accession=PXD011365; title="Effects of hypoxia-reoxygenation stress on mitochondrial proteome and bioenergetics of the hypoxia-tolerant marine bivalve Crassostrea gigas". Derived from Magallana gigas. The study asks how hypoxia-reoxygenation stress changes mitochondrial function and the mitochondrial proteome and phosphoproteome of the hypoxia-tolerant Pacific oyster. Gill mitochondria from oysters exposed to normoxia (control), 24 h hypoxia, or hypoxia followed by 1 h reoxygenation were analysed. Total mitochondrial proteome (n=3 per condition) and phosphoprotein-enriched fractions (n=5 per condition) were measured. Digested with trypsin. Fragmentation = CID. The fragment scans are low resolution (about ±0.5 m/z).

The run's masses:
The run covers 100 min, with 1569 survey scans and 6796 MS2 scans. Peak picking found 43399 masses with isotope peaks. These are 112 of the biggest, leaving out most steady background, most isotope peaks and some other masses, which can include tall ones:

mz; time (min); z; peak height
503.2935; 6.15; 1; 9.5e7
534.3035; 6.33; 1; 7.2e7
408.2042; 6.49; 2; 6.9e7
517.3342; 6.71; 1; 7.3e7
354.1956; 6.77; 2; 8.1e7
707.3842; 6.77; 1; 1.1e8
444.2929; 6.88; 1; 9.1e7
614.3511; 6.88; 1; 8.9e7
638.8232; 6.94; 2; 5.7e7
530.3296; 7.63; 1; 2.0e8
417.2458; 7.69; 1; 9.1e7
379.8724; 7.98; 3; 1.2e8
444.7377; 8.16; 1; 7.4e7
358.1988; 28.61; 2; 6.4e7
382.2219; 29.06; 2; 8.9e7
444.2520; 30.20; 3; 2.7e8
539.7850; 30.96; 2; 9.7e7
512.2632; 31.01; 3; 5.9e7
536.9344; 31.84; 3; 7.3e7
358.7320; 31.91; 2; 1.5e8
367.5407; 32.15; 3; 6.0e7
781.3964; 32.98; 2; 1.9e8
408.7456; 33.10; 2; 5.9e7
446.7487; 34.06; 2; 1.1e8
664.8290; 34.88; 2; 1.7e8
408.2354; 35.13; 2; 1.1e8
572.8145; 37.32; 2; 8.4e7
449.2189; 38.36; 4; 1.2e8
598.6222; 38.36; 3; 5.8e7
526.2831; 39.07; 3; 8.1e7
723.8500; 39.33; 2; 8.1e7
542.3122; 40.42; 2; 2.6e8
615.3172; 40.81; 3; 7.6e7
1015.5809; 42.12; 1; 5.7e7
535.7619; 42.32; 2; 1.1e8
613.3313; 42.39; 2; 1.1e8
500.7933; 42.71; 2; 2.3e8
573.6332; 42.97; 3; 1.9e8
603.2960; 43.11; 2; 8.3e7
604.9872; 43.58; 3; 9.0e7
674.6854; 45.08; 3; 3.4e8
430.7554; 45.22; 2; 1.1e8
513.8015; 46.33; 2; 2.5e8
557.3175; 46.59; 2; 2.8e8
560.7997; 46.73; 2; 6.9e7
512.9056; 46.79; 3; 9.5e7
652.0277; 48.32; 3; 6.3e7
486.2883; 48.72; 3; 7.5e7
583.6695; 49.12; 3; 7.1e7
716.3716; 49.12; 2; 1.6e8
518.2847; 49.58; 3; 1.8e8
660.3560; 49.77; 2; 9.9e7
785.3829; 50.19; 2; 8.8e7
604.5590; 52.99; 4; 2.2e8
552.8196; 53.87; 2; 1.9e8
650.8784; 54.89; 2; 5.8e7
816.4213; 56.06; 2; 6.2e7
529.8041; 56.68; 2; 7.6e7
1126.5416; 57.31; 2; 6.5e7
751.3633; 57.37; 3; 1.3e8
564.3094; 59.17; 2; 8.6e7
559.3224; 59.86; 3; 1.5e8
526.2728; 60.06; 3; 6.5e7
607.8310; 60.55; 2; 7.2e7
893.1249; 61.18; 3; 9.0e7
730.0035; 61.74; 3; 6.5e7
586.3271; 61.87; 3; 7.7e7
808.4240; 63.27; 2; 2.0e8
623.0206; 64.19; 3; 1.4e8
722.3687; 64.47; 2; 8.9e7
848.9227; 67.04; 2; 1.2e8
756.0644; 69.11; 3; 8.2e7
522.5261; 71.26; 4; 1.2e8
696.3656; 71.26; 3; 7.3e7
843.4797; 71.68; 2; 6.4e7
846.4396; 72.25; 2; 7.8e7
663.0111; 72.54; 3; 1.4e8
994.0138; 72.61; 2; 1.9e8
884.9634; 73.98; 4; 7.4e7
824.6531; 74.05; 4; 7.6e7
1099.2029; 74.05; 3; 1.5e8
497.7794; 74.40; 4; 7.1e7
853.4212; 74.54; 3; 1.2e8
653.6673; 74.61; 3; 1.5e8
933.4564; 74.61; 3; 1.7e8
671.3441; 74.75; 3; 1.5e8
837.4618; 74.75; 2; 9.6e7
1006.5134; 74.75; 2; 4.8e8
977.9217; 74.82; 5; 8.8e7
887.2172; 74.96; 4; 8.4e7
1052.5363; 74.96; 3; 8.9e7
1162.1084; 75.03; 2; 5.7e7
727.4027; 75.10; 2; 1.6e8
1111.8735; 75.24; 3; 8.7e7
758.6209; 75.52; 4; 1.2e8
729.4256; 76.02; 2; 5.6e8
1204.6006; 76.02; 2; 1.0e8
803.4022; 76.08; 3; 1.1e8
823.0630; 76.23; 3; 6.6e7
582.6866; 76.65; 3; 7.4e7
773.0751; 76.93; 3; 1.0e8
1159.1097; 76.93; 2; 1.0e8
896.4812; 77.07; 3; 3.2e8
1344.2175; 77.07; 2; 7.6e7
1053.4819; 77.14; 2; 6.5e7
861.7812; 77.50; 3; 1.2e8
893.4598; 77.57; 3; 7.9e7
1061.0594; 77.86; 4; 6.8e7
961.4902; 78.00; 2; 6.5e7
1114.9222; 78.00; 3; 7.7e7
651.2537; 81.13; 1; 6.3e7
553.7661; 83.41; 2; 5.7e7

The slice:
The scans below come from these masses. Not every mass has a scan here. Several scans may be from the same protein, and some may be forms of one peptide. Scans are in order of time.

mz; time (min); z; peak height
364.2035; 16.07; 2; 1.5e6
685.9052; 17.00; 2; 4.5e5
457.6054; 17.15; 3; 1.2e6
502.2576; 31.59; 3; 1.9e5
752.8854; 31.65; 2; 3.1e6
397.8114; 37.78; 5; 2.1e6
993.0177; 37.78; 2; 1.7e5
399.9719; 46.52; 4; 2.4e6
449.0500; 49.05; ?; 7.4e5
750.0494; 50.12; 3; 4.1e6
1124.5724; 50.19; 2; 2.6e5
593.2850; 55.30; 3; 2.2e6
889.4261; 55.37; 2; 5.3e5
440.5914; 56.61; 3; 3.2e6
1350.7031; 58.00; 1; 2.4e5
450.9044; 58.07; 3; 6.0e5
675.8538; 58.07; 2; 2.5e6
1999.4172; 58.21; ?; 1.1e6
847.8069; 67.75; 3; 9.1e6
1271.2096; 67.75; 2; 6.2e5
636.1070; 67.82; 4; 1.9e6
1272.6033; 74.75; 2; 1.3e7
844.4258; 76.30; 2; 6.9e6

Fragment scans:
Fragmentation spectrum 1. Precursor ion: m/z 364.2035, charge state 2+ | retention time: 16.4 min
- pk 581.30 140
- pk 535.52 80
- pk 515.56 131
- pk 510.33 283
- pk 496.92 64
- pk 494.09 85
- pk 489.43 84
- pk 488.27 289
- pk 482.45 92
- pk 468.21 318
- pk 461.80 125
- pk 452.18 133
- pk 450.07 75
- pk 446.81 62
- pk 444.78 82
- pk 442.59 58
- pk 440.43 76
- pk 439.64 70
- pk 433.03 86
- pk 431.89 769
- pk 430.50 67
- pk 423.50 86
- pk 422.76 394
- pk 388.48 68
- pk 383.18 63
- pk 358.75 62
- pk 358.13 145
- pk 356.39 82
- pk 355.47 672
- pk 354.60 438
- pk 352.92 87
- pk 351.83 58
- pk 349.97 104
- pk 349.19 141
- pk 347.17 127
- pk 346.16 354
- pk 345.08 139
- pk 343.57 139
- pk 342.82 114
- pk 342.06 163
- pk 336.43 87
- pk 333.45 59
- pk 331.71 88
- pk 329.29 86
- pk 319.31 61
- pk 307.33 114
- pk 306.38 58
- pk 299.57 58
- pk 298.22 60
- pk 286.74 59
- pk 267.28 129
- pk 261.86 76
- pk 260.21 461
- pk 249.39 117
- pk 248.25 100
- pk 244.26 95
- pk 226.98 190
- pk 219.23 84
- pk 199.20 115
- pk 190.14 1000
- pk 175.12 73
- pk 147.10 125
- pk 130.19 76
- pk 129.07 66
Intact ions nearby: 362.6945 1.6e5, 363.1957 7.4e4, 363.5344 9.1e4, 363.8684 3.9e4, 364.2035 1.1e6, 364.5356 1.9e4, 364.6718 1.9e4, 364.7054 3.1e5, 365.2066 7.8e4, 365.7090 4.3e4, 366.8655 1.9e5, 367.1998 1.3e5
Peak assignments: no assignments
Sequence: unassigned

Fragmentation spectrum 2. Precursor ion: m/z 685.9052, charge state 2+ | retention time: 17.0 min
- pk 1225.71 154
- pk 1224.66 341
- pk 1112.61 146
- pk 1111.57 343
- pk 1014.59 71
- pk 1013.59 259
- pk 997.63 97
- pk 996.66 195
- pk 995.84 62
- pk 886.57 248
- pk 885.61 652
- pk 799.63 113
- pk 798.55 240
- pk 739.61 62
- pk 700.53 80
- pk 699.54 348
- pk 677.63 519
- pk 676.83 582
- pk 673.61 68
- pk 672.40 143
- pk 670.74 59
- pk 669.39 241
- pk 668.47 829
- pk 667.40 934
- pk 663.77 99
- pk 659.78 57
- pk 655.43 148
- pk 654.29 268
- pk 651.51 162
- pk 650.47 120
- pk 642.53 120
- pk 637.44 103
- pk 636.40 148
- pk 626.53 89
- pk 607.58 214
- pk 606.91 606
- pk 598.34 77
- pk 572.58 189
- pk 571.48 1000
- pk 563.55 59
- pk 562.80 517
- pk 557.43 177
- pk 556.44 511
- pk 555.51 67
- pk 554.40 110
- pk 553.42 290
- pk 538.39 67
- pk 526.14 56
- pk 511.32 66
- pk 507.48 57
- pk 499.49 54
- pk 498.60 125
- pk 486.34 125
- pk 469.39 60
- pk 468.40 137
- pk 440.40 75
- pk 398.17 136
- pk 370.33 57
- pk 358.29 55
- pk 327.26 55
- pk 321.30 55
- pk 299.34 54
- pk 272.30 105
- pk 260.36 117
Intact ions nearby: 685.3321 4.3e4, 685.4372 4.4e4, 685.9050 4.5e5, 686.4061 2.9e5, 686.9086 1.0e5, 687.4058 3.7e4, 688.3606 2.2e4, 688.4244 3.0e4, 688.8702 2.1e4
Peak assignments:
- 260.36: y2
- 699.54: y6
- 798.55: y7
- 885.61: y8
- 1013.59: y9
- 507.48: y9 2+
- 606.91: y11 2+
- 642.53: y12 2+
- 358.29: b4
- 486.34: b5
- 672.40: b7
- 1111.57: b11
- 556.44: b11 2+
- 1224.66: b12
- 553.42: y5-H2O
- 996.66: y9-NH3
- 654.29: b7-H2O
- 571.48: y5 or y10 2+
- 676.83: p-H2O 2+
- 655.43: b7-H2O isotope
- 700.53: y6 isotope
- 799.63: y7 isotope
- 886.57: y8 isotope
- 997.63: y9-NH3 isotope
- 1014.59: y9 isotope
- 1112.61: b11 isotope
- 1225.71: b12 isotope
Sequence: SAAQQSVKPTIIK (99%)
From: Organic cation transporter protein (CGI_10015872, K1R3T8, Magallana gigas)

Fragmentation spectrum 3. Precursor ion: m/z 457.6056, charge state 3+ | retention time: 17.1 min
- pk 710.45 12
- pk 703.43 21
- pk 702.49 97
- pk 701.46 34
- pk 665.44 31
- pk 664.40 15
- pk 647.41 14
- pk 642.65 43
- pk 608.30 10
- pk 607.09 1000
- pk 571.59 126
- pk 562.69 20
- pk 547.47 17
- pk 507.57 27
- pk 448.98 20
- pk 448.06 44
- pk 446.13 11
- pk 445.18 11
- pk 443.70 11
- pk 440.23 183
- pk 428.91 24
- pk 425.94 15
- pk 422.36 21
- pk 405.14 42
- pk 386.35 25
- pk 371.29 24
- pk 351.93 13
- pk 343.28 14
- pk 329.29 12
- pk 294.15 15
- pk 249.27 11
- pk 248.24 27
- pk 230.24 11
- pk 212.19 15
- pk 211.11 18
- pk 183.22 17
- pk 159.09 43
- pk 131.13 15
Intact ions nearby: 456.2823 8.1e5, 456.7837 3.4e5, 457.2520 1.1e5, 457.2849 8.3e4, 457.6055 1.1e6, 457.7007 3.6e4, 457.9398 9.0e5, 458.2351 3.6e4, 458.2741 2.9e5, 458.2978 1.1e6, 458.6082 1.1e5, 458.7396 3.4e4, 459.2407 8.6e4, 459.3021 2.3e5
The same neutral mass as scan 2, in a different charge state and at about the same time. Recurring here: scan 2's y9 2+, y11 2+ and y12 2+.
Peak assignments:
- 507.57: y9 2+
- 607.09: y11 2+
- 405.14: y11 3+
- 642.65: y12 2+
- 159.09: b2
- 440.23: b9-H2O 2+
- 571.59: y10 2+ or y5
Sequence: SAAQQSVKPTIIK (99%)
From: Organic cation transporter protein (CGI_10015872, K1R3T8, Magallana gigas)

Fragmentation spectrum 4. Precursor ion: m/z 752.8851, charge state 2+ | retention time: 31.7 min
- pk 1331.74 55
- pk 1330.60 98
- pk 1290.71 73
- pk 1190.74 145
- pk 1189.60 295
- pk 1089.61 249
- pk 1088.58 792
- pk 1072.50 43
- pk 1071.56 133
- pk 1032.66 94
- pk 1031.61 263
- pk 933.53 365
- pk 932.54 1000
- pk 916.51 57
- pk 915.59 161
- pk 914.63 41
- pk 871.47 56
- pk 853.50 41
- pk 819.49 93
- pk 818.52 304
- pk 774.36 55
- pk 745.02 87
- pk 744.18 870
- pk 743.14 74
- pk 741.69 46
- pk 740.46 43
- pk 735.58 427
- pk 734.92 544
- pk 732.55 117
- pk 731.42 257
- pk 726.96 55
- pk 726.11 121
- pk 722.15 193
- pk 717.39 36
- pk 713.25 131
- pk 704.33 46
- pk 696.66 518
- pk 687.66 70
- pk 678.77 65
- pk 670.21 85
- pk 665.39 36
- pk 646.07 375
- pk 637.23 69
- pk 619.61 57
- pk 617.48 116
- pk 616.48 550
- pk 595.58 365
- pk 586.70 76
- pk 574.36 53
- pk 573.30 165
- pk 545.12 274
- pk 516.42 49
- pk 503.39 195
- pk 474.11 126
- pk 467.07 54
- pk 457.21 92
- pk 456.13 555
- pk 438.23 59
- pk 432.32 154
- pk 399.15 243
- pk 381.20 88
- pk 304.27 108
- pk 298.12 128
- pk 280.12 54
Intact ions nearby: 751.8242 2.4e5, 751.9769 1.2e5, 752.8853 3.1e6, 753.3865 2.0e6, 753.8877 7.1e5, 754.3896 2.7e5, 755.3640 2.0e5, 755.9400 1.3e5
Peak assignments:
- 304.27: y2
- 432.32: y3
- 503.39: y4
- 616.48: y5
- 731.42: y6
- 818.52: y7
- 932.54: y8
- 1031.61: y9
- 516.42: y9 2+
- 1088.58: y10
- 545.12: y10 2+
- 1189.60: y11
- 595.58: y11 2+
- 1290.71: y12
- 646.07: y12 2+
- 696.66: y13 2+
- 573.30: b6
- 774.36: b8
- 1330.60: b13
- 914.63: y8-H2O
- 915.59: y8-NH3
- 1071.56: y10-NH3
- 298.12: b3-H2O
- 399.15: b4-H2O
- 871.47: b9-H2O
- 744.18: p-H2O 2+
- 574.36: b6 isotope
- 617.48: y5 isotope
- 732.55: y6 isotope
- 819.49: y7 isotope
- 916.51: y8-NH3 isotope
- 933.53: y8 isotope
- 1032.66: y9 isotope
- 1072.50: y10-NH3 isotope
- 1089.61: y10 isotope
- 1190.74: y11 isotope
- 1331.74: b13 isotope
Sequence: [Acetyl]-ATTTGVNSDLAKER (99%)
From: Acyl-coenzyme A oxidase (A0A8W8NDH2, Magallana gigas)

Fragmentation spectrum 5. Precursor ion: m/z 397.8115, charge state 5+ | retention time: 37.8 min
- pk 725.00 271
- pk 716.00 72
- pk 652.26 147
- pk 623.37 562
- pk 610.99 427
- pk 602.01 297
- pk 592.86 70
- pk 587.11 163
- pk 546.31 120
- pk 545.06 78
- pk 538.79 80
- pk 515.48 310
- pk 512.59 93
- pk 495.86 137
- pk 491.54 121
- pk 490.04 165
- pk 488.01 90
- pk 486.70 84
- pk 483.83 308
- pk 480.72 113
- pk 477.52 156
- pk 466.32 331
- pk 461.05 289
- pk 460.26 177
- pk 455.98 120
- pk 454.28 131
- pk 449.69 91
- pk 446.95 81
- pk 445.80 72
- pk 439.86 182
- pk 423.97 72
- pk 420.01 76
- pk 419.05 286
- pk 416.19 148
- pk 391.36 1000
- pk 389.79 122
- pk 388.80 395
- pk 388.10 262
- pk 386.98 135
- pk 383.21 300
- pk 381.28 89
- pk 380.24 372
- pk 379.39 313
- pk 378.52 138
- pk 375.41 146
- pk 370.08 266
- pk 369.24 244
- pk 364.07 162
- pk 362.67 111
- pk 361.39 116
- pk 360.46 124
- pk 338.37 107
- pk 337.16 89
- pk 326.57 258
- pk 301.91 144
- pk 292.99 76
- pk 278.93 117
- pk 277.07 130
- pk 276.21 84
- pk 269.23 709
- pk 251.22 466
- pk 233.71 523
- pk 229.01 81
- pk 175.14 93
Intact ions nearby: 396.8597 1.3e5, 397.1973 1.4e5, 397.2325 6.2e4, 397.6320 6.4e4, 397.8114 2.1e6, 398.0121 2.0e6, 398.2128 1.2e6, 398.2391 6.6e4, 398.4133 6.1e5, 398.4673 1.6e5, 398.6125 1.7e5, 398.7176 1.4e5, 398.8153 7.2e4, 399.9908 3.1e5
Peak assignments:
- 175.14: y1
- 369.24: y3
- 466.32: y4
- 233.71: y4 2+
- 269.23: y5 2+
- 652.26: y6
- 439.86: y8 2+
- 277.07: b2
- 610.99: b10 2+
- 725.00: b12 2+
- 483.83: b12 3+
- 716.00: b12-H2O 2+
Sequence: FETTKYHVTIIDAPGHR (99%)
From: Elongation factor 1-alpha (EF1-alpha, Q75W48, Magallana gigas)

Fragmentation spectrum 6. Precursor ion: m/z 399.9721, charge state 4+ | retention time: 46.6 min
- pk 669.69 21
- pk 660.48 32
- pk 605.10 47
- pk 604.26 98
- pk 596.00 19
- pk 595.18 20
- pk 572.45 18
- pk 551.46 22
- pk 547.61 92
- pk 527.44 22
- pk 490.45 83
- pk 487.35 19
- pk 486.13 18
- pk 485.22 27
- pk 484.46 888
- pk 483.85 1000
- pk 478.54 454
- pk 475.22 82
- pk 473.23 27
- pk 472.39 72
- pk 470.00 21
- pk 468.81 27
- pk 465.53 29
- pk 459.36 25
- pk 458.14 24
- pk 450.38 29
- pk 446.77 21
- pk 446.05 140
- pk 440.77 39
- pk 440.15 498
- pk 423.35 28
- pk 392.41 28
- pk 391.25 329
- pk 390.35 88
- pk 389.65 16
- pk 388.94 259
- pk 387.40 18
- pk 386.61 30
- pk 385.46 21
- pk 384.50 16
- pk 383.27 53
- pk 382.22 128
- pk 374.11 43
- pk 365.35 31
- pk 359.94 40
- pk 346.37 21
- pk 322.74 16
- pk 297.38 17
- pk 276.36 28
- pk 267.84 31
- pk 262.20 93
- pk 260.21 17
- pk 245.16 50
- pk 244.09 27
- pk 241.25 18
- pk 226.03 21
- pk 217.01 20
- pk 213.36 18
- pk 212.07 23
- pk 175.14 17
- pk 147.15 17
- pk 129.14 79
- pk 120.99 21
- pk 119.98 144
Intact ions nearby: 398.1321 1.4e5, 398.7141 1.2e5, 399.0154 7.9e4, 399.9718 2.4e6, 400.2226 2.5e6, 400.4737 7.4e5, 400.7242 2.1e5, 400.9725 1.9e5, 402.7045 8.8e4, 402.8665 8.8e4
Peak assignments:
- 423.35: y3
- 551.46: y4
- 390.35: y6 2+
- 547.61: y9 2+
- 262.20: b2
- 391.25: b3
- 459.36: b8 2+
- 484.46: b12 3+
- 244.09: b2-H2O
- 446.05: y11 3+ or y7-H2O 2+
- 604.26: y10 2+ or a5
- 119.98: immonium F
- 392.41: b3 isotope
Sequence: FNEIKGEVEKYIK (99%)
From: Elongation factor 1-alpha (EF1-alpha, Q75W48, Magallana gigas)

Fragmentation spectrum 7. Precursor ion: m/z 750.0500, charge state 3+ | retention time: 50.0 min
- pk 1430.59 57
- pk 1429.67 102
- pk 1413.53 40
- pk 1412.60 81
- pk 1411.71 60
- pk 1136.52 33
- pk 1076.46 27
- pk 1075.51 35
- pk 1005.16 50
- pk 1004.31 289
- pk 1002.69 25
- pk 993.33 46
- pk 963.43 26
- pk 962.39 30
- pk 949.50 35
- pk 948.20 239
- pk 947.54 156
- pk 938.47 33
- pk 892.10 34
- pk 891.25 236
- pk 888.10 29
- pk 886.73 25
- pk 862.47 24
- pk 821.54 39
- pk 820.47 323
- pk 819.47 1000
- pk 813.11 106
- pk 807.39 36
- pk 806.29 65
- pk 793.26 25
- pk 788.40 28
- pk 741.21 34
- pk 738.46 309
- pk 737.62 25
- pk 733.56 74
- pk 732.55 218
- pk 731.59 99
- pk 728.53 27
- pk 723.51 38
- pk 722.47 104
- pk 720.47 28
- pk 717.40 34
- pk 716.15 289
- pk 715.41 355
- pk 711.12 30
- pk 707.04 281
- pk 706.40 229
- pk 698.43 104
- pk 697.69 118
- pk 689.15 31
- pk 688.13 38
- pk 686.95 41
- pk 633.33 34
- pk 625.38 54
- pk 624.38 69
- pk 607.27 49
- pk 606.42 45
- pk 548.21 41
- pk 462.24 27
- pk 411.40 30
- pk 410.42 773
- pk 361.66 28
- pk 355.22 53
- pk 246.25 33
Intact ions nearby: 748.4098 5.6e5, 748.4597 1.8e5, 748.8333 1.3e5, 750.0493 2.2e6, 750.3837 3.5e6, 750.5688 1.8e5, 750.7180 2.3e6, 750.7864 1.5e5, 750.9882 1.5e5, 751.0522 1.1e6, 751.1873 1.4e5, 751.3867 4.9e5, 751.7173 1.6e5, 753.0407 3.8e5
Peak assignments:
- 246.25: y2
- 462.24: y4
- 722.47: y6
- 361.66: y6 2+
- 819.47: y7
- 410.42: y7 2+
- 1136.52: y10
- 813.11: y14 2+
- 862.47: y15 2+
- 891.25: y16 2+
- 947.54: y17 2+
- 1004.31: y18 2+
- 355.22: b3
- 624.38: b6
- 738.46: b7
- 1429.67: b13
- 715.41: b13 2+
- 606.42: b6-H2O
- 720.47: b7-H2O
- 1411.71: b13-H2O
- 706.40: b13-H2O 2+
- 723.51: y6 isotope
- 820.47: y7 isotope
- 1430.59: b13 isotope
Sequence: QLIIGVNKMDSTEPPYSEAR (99%)
From: Elongation factor 1-alpha (EF1-alpha, Q75W48, Magallana gigas)

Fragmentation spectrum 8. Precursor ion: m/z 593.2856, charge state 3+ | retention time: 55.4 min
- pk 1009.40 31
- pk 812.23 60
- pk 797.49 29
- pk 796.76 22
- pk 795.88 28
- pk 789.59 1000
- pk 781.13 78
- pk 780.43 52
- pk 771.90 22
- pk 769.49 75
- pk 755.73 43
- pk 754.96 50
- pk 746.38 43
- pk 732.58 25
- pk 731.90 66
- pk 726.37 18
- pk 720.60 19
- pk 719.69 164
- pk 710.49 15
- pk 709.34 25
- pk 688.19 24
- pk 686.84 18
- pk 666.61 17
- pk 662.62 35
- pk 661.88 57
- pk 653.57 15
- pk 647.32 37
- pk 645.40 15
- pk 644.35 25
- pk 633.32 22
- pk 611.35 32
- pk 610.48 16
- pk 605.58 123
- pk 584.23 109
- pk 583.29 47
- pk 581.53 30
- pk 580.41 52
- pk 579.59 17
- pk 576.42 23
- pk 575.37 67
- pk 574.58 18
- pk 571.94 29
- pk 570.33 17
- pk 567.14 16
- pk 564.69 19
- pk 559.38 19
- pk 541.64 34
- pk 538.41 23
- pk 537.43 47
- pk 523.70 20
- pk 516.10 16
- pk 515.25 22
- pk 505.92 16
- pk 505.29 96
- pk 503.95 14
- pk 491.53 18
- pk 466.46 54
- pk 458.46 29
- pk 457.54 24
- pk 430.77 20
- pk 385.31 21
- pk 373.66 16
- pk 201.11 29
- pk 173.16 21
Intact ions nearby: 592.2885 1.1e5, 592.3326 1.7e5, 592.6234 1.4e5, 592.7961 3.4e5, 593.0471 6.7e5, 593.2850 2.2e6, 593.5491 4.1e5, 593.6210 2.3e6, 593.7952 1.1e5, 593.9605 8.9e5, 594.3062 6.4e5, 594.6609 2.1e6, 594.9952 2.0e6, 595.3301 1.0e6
Peak assignments:
- 611.35: y5
- 797.49: y6
- 1009.40: y8
- 505.29: y8 2+
- 731.90: y12 2+
- 789.59: y13 2+
- 769.49: b7
- 584.23: b10 2+
- 173.16: a2
Sequence: SLDSRPLPDWYDDAK (99%)
From: alpha-L-fucosidase (CGI_10013765, K1QFV3, Magallana gigas)

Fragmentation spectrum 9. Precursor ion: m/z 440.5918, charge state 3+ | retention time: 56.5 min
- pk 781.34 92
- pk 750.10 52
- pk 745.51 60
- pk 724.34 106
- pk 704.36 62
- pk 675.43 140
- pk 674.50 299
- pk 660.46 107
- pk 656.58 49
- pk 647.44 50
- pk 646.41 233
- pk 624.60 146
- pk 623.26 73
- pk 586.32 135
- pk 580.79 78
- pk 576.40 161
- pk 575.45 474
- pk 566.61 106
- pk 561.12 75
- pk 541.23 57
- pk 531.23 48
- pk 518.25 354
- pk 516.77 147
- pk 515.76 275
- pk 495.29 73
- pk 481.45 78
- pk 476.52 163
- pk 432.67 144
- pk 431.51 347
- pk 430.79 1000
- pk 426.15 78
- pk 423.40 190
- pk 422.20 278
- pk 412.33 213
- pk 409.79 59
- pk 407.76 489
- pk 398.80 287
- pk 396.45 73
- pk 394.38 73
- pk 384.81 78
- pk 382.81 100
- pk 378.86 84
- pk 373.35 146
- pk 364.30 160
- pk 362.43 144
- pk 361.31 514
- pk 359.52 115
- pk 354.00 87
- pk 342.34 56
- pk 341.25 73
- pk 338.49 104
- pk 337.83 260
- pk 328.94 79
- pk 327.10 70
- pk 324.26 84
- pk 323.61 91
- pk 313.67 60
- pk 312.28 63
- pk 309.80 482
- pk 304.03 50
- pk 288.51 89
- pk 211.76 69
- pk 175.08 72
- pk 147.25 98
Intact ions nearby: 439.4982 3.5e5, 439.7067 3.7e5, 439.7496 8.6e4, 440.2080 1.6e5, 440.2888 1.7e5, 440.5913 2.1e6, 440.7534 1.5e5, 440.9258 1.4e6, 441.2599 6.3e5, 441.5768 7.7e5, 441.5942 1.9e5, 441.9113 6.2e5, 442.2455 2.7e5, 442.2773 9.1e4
Peak assignments:
- 147.25: y1
- 359.52: y3
- 575.45: y5
- 288.51: y5 2+
- 674.50: y6
- 337.83: y6 2+
- 394.38: y7 2+
- 561.12: y10 2+
- 476.52: b4
- 646.41: b6
- 745.51: b7
- 373.35: b7 2+
- 481.45: b9 2+
- 364.30: b7-H2O 2+
- 576.40: y5 isotope
- 647.44: b6 isotope
- 675.43: y6 isotope
Sequence: AKFEGIVESLVK (80%)
From: Stress-70 protein, mitochondrial (CGI_10016162, K1P9D0, Magallana gigas), if the peptide is right

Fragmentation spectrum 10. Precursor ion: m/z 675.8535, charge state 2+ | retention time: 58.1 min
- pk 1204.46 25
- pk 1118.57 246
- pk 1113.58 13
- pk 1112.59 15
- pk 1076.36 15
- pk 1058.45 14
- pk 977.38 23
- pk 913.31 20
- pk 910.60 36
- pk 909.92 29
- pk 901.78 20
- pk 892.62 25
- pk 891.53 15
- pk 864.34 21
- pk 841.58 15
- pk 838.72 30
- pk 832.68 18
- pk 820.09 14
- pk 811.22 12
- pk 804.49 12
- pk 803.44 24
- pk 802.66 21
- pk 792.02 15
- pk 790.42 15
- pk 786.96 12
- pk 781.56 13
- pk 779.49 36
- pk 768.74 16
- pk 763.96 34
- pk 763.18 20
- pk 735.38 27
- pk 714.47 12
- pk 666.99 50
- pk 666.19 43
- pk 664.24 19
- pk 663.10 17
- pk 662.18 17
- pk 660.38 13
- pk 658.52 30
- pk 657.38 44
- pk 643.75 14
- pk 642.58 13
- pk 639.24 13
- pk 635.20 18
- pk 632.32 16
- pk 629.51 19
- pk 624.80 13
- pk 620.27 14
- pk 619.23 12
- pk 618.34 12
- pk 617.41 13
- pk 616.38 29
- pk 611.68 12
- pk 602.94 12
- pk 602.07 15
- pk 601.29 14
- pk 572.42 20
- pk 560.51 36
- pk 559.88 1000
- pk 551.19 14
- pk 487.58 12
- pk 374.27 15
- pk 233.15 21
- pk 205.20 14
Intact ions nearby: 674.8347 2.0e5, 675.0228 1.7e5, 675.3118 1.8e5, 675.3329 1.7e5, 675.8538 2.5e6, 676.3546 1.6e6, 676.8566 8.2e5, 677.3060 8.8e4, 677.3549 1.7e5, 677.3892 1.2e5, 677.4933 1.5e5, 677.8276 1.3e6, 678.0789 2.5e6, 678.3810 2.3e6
Peak assignments:
- 616.38: y5
- 779.49: y6
- 892.62: y7
- 1118.57: y9
- 559.88: y9 2+
- 233.15: b2
- 735.38: b6
- 864.34: b7
- 977.38: b8
- 1204.46: b10
- 666.99: p-H2O 2+
- 617.41: y5 isotope
Sequence: TMPELYEIVQK (99%)
From: alpha-L-fucosidase (CGI_10013765, K1QFV3, Magallana gigas)

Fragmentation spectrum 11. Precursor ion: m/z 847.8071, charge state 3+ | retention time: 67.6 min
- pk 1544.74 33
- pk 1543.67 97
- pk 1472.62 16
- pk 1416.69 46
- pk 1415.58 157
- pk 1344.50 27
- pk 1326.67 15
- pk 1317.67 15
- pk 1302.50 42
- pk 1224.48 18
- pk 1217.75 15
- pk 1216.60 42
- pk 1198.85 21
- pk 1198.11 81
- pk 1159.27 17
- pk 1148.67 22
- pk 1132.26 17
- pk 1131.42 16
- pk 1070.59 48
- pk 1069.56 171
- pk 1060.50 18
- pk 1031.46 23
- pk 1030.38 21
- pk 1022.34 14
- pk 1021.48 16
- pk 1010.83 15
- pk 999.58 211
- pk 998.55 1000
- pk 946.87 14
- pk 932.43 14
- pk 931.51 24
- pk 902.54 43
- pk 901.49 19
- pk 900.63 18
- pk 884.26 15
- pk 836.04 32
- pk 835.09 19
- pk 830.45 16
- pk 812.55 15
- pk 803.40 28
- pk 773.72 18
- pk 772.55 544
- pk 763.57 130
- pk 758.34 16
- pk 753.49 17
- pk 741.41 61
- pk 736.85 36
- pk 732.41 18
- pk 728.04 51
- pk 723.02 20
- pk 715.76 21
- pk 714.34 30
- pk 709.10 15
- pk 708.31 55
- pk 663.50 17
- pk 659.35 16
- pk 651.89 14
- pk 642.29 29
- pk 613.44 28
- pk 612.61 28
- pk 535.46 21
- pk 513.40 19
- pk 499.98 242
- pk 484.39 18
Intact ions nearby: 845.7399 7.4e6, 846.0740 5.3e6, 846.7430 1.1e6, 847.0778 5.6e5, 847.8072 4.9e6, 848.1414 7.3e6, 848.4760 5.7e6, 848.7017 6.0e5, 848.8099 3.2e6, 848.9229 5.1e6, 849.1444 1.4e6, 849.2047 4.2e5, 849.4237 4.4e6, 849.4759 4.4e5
Peak assignments:
- 998.55: y9
- 499.98: y9 2+
- 1069.56: y10
- 535.46: y10 2+
- 1216.60: y11
- 1317.67: y12
- 741.41: b7
- 736.85: b14 2+
- 1543.67: b15
- 772.55: b15 2+
- 1198.11: b23 2+
- 728.04: b14-H2O 2+
- 763.57: b15-H2O 2+
- 999.58: y9 isotope
- 1070.59: y10 isotope
- 1217.75: y11 isotope
- 1544.74: b15 isotope
Sequence: VETGIIKPGMVVTFAPPNITTEVK (99%)
From: Elongation factor 1-alpha (EF1-alpha, Q75W48, Magallana gigas)

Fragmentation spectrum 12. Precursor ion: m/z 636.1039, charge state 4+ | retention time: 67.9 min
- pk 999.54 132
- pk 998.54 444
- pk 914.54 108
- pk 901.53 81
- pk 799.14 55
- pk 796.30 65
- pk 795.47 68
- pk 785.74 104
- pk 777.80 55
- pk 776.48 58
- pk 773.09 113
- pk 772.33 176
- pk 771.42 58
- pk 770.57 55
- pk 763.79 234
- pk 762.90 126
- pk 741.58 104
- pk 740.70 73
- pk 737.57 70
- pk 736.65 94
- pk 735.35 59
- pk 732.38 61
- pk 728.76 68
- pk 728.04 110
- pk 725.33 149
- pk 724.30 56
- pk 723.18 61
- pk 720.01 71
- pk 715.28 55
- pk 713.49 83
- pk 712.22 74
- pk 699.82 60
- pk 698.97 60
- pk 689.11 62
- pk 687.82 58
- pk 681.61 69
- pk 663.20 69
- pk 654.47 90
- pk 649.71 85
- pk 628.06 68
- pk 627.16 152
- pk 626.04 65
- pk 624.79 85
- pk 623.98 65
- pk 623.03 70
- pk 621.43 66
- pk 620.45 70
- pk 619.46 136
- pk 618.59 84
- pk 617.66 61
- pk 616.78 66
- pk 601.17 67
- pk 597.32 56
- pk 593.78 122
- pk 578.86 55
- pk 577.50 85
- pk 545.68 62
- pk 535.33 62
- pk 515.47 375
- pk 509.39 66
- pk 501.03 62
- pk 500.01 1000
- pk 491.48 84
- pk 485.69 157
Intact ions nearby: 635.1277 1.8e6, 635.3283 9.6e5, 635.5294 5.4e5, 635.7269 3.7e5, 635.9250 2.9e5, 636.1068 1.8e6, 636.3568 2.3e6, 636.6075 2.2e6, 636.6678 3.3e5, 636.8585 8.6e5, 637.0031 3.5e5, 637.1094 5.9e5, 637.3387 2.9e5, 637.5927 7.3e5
The same neutral mass as scan 11, at another charge and at about the same time. Recurring here: scan 11's b7, y9 and y9 2+.
Peak assignments:
- 577.50: y5
- 901.53: y8
- 998.54: y9
- 500.01: y9 2+
- 741.58: b7
- 654.47: b13-H2O 2+
- 728.04: b14-H2O 2+
- 999.54: y9 isotope
Sequence: VETGIIKPGMVVTFAPPNITTEVK (90%)
From: Elongation factor 1-alpha (EF1-alpha, Q75W48, Magallana gigas)

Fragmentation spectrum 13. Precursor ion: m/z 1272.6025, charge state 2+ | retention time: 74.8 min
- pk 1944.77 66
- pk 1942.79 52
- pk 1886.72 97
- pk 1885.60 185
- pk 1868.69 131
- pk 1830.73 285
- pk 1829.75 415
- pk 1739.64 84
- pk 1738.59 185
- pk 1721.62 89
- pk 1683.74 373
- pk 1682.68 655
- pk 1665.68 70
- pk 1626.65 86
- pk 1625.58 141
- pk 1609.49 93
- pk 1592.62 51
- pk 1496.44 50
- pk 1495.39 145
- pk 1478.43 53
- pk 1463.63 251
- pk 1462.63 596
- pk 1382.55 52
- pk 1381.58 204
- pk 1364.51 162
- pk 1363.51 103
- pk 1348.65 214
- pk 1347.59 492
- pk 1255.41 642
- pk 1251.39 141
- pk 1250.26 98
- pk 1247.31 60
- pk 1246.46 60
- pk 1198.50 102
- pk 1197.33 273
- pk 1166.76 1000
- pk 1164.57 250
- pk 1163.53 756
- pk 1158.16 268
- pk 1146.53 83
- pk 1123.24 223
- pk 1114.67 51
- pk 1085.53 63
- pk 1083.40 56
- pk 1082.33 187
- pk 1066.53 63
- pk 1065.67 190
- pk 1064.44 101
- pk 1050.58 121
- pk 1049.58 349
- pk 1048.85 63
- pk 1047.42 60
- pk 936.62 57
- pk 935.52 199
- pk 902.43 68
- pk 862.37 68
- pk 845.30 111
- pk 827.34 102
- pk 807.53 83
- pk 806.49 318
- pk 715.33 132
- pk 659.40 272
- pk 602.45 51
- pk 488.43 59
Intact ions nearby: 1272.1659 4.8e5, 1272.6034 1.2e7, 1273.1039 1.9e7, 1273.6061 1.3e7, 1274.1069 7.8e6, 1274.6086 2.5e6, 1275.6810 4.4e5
Peak assignments: no assignments
Sequence: no peptide assigned

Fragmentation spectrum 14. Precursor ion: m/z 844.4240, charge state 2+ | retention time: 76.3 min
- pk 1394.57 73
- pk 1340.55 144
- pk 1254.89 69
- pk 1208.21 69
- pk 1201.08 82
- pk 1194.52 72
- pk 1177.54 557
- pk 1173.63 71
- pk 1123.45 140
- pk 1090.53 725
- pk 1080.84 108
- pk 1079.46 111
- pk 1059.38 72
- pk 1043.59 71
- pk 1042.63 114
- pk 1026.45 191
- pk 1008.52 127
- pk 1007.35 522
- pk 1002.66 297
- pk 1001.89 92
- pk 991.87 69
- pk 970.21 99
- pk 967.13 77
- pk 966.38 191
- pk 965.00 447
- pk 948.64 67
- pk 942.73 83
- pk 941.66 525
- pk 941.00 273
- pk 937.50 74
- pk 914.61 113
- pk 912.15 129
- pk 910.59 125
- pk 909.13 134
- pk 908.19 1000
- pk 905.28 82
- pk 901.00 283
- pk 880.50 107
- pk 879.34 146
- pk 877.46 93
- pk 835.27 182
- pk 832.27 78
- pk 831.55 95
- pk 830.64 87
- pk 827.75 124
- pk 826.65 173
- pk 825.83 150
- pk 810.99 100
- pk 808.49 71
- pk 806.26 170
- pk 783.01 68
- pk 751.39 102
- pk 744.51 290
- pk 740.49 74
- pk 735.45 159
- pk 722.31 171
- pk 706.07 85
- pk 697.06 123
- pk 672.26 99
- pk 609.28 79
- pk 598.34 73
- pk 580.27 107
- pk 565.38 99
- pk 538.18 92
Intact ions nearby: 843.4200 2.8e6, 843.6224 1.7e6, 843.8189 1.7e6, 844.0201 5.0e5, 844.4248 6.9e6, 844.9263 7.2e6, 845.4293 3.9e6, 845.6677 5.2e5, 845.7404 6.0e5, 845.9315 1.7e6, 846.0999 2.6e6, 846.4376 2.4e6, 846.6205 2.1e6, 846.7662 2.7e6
Peak assignments:
- 565.38: y5
- 751.39: y6
- 1090.53: y9
- 1177.54: y10
- 1340.55: y11
- 744.51: y12 2+
- 598.34: b5
- 808.49: b7
- 937.50: b8
- 1123.45: b9
- 1194.52: b10
- 1394.57: b12
- 580.27: b5-H2O
- 835.27: p-H2O 2+
Sequence: AEFYSPIEWASLFK (99%)
From: alpha-L-fucosidase (CGI_10013765, K1QFV3, Magallana gigas)

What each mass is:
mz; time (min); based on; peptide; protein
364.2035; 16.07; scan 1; unlabelled; -
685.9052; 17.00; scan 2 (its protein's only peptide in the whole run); SAAQQSVKPTIIK; Organic cation transporter protein (K1R3T8) (rests on one peptide)
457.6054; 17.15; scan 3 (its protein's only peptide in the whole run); SAAQQSVKPTIIK; Organic cation transporter protein (K1R3T8) (rests on one peptide)
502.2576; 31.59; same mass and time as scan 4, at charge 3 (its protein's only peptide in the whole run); [Acetyl]-ATTTGVNSDLAKER; Acyl-coenzyme A oxidase (A0A8W8NDH2) (rests on one peptide)
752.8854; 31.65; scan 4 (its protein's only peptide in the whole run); [Acetyl]-ATTTGVNSDLAKER; Acyl-coenzyme A oxidase (A0A8W8NDH2) (rests on one peptide)
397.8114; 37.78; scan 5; FETTKYHVTIIDAPGHR; EF1-alpha
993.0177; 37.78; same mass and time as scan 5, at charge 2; FETTKYHVTIIDAPGHR; EF1-alpha
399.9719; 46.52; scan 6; FNEIKGEVEKYIK; EF1-alpha
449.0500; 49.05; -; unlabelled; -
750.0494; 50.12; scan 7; QLIIGVNKMDSTEPPYSEAR; EF1-alpha
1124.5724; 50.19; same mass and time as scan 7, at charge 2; QLIIGVNKMDSTEPPYSEAR; EF1-alpha
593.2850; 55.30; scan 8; SLDSRPLPDWYDDAK; alpha-L-fucosidase (K1QFV3)
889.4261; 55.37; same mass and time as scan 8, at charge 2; SLDSRPLPDWYDDAK; alpha-L-fucosidase (K1QFV3)
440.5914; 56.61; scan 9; AKFEGIVESLVK (uncertain); Stress-70 protein, mitochondrial (K1P9D0), if the peptide is right
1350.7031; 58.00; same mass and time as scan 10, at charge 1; TMPELYEIVQK; alpha-L-fucosidase (K1QFV3)
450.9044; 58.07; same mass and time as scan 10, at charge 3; TMPELYEIVQK; alpha-L-fucosidase (K1QFV3)
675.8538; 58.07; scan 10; TMPELYEIVQK; alpha-L-fucosidase (K1QFV3)
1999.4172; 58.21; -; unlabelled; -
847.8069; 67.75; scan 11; VETGIIKPGMVVTFAPPNITTEVK; EF1-alpha
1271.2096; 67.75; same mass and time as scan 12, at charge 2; VETGIIKPGMVVTFAPPNITTEVK; EF1-alpha
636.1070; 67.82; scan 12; VETGIIKPGMVVTFAPPNITTEVK; EF1-alpha
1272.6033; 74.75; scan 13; unlabelled; -
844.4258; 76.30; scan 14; AEFYSPIEWASLFK; alpha-L-fucosidase (K1QFV3)

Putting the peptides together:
- Scans 5, 6, 7, 11 and 12: 4 peptides of Elongation factor 1-alpha (EF1-alpha, Q75W48, Magallana gigas). These scans cover residues 80-96, 147-179 and 267-290 of its 462 residues.
- Scans 8, 10 and 14: 3 peptides of alpha-L-fucosidase (CGI_10013765, K1QFV3, Magallana gigas). These scans cover residues 32-46, 101-114 and 200-210 of its 460 residues.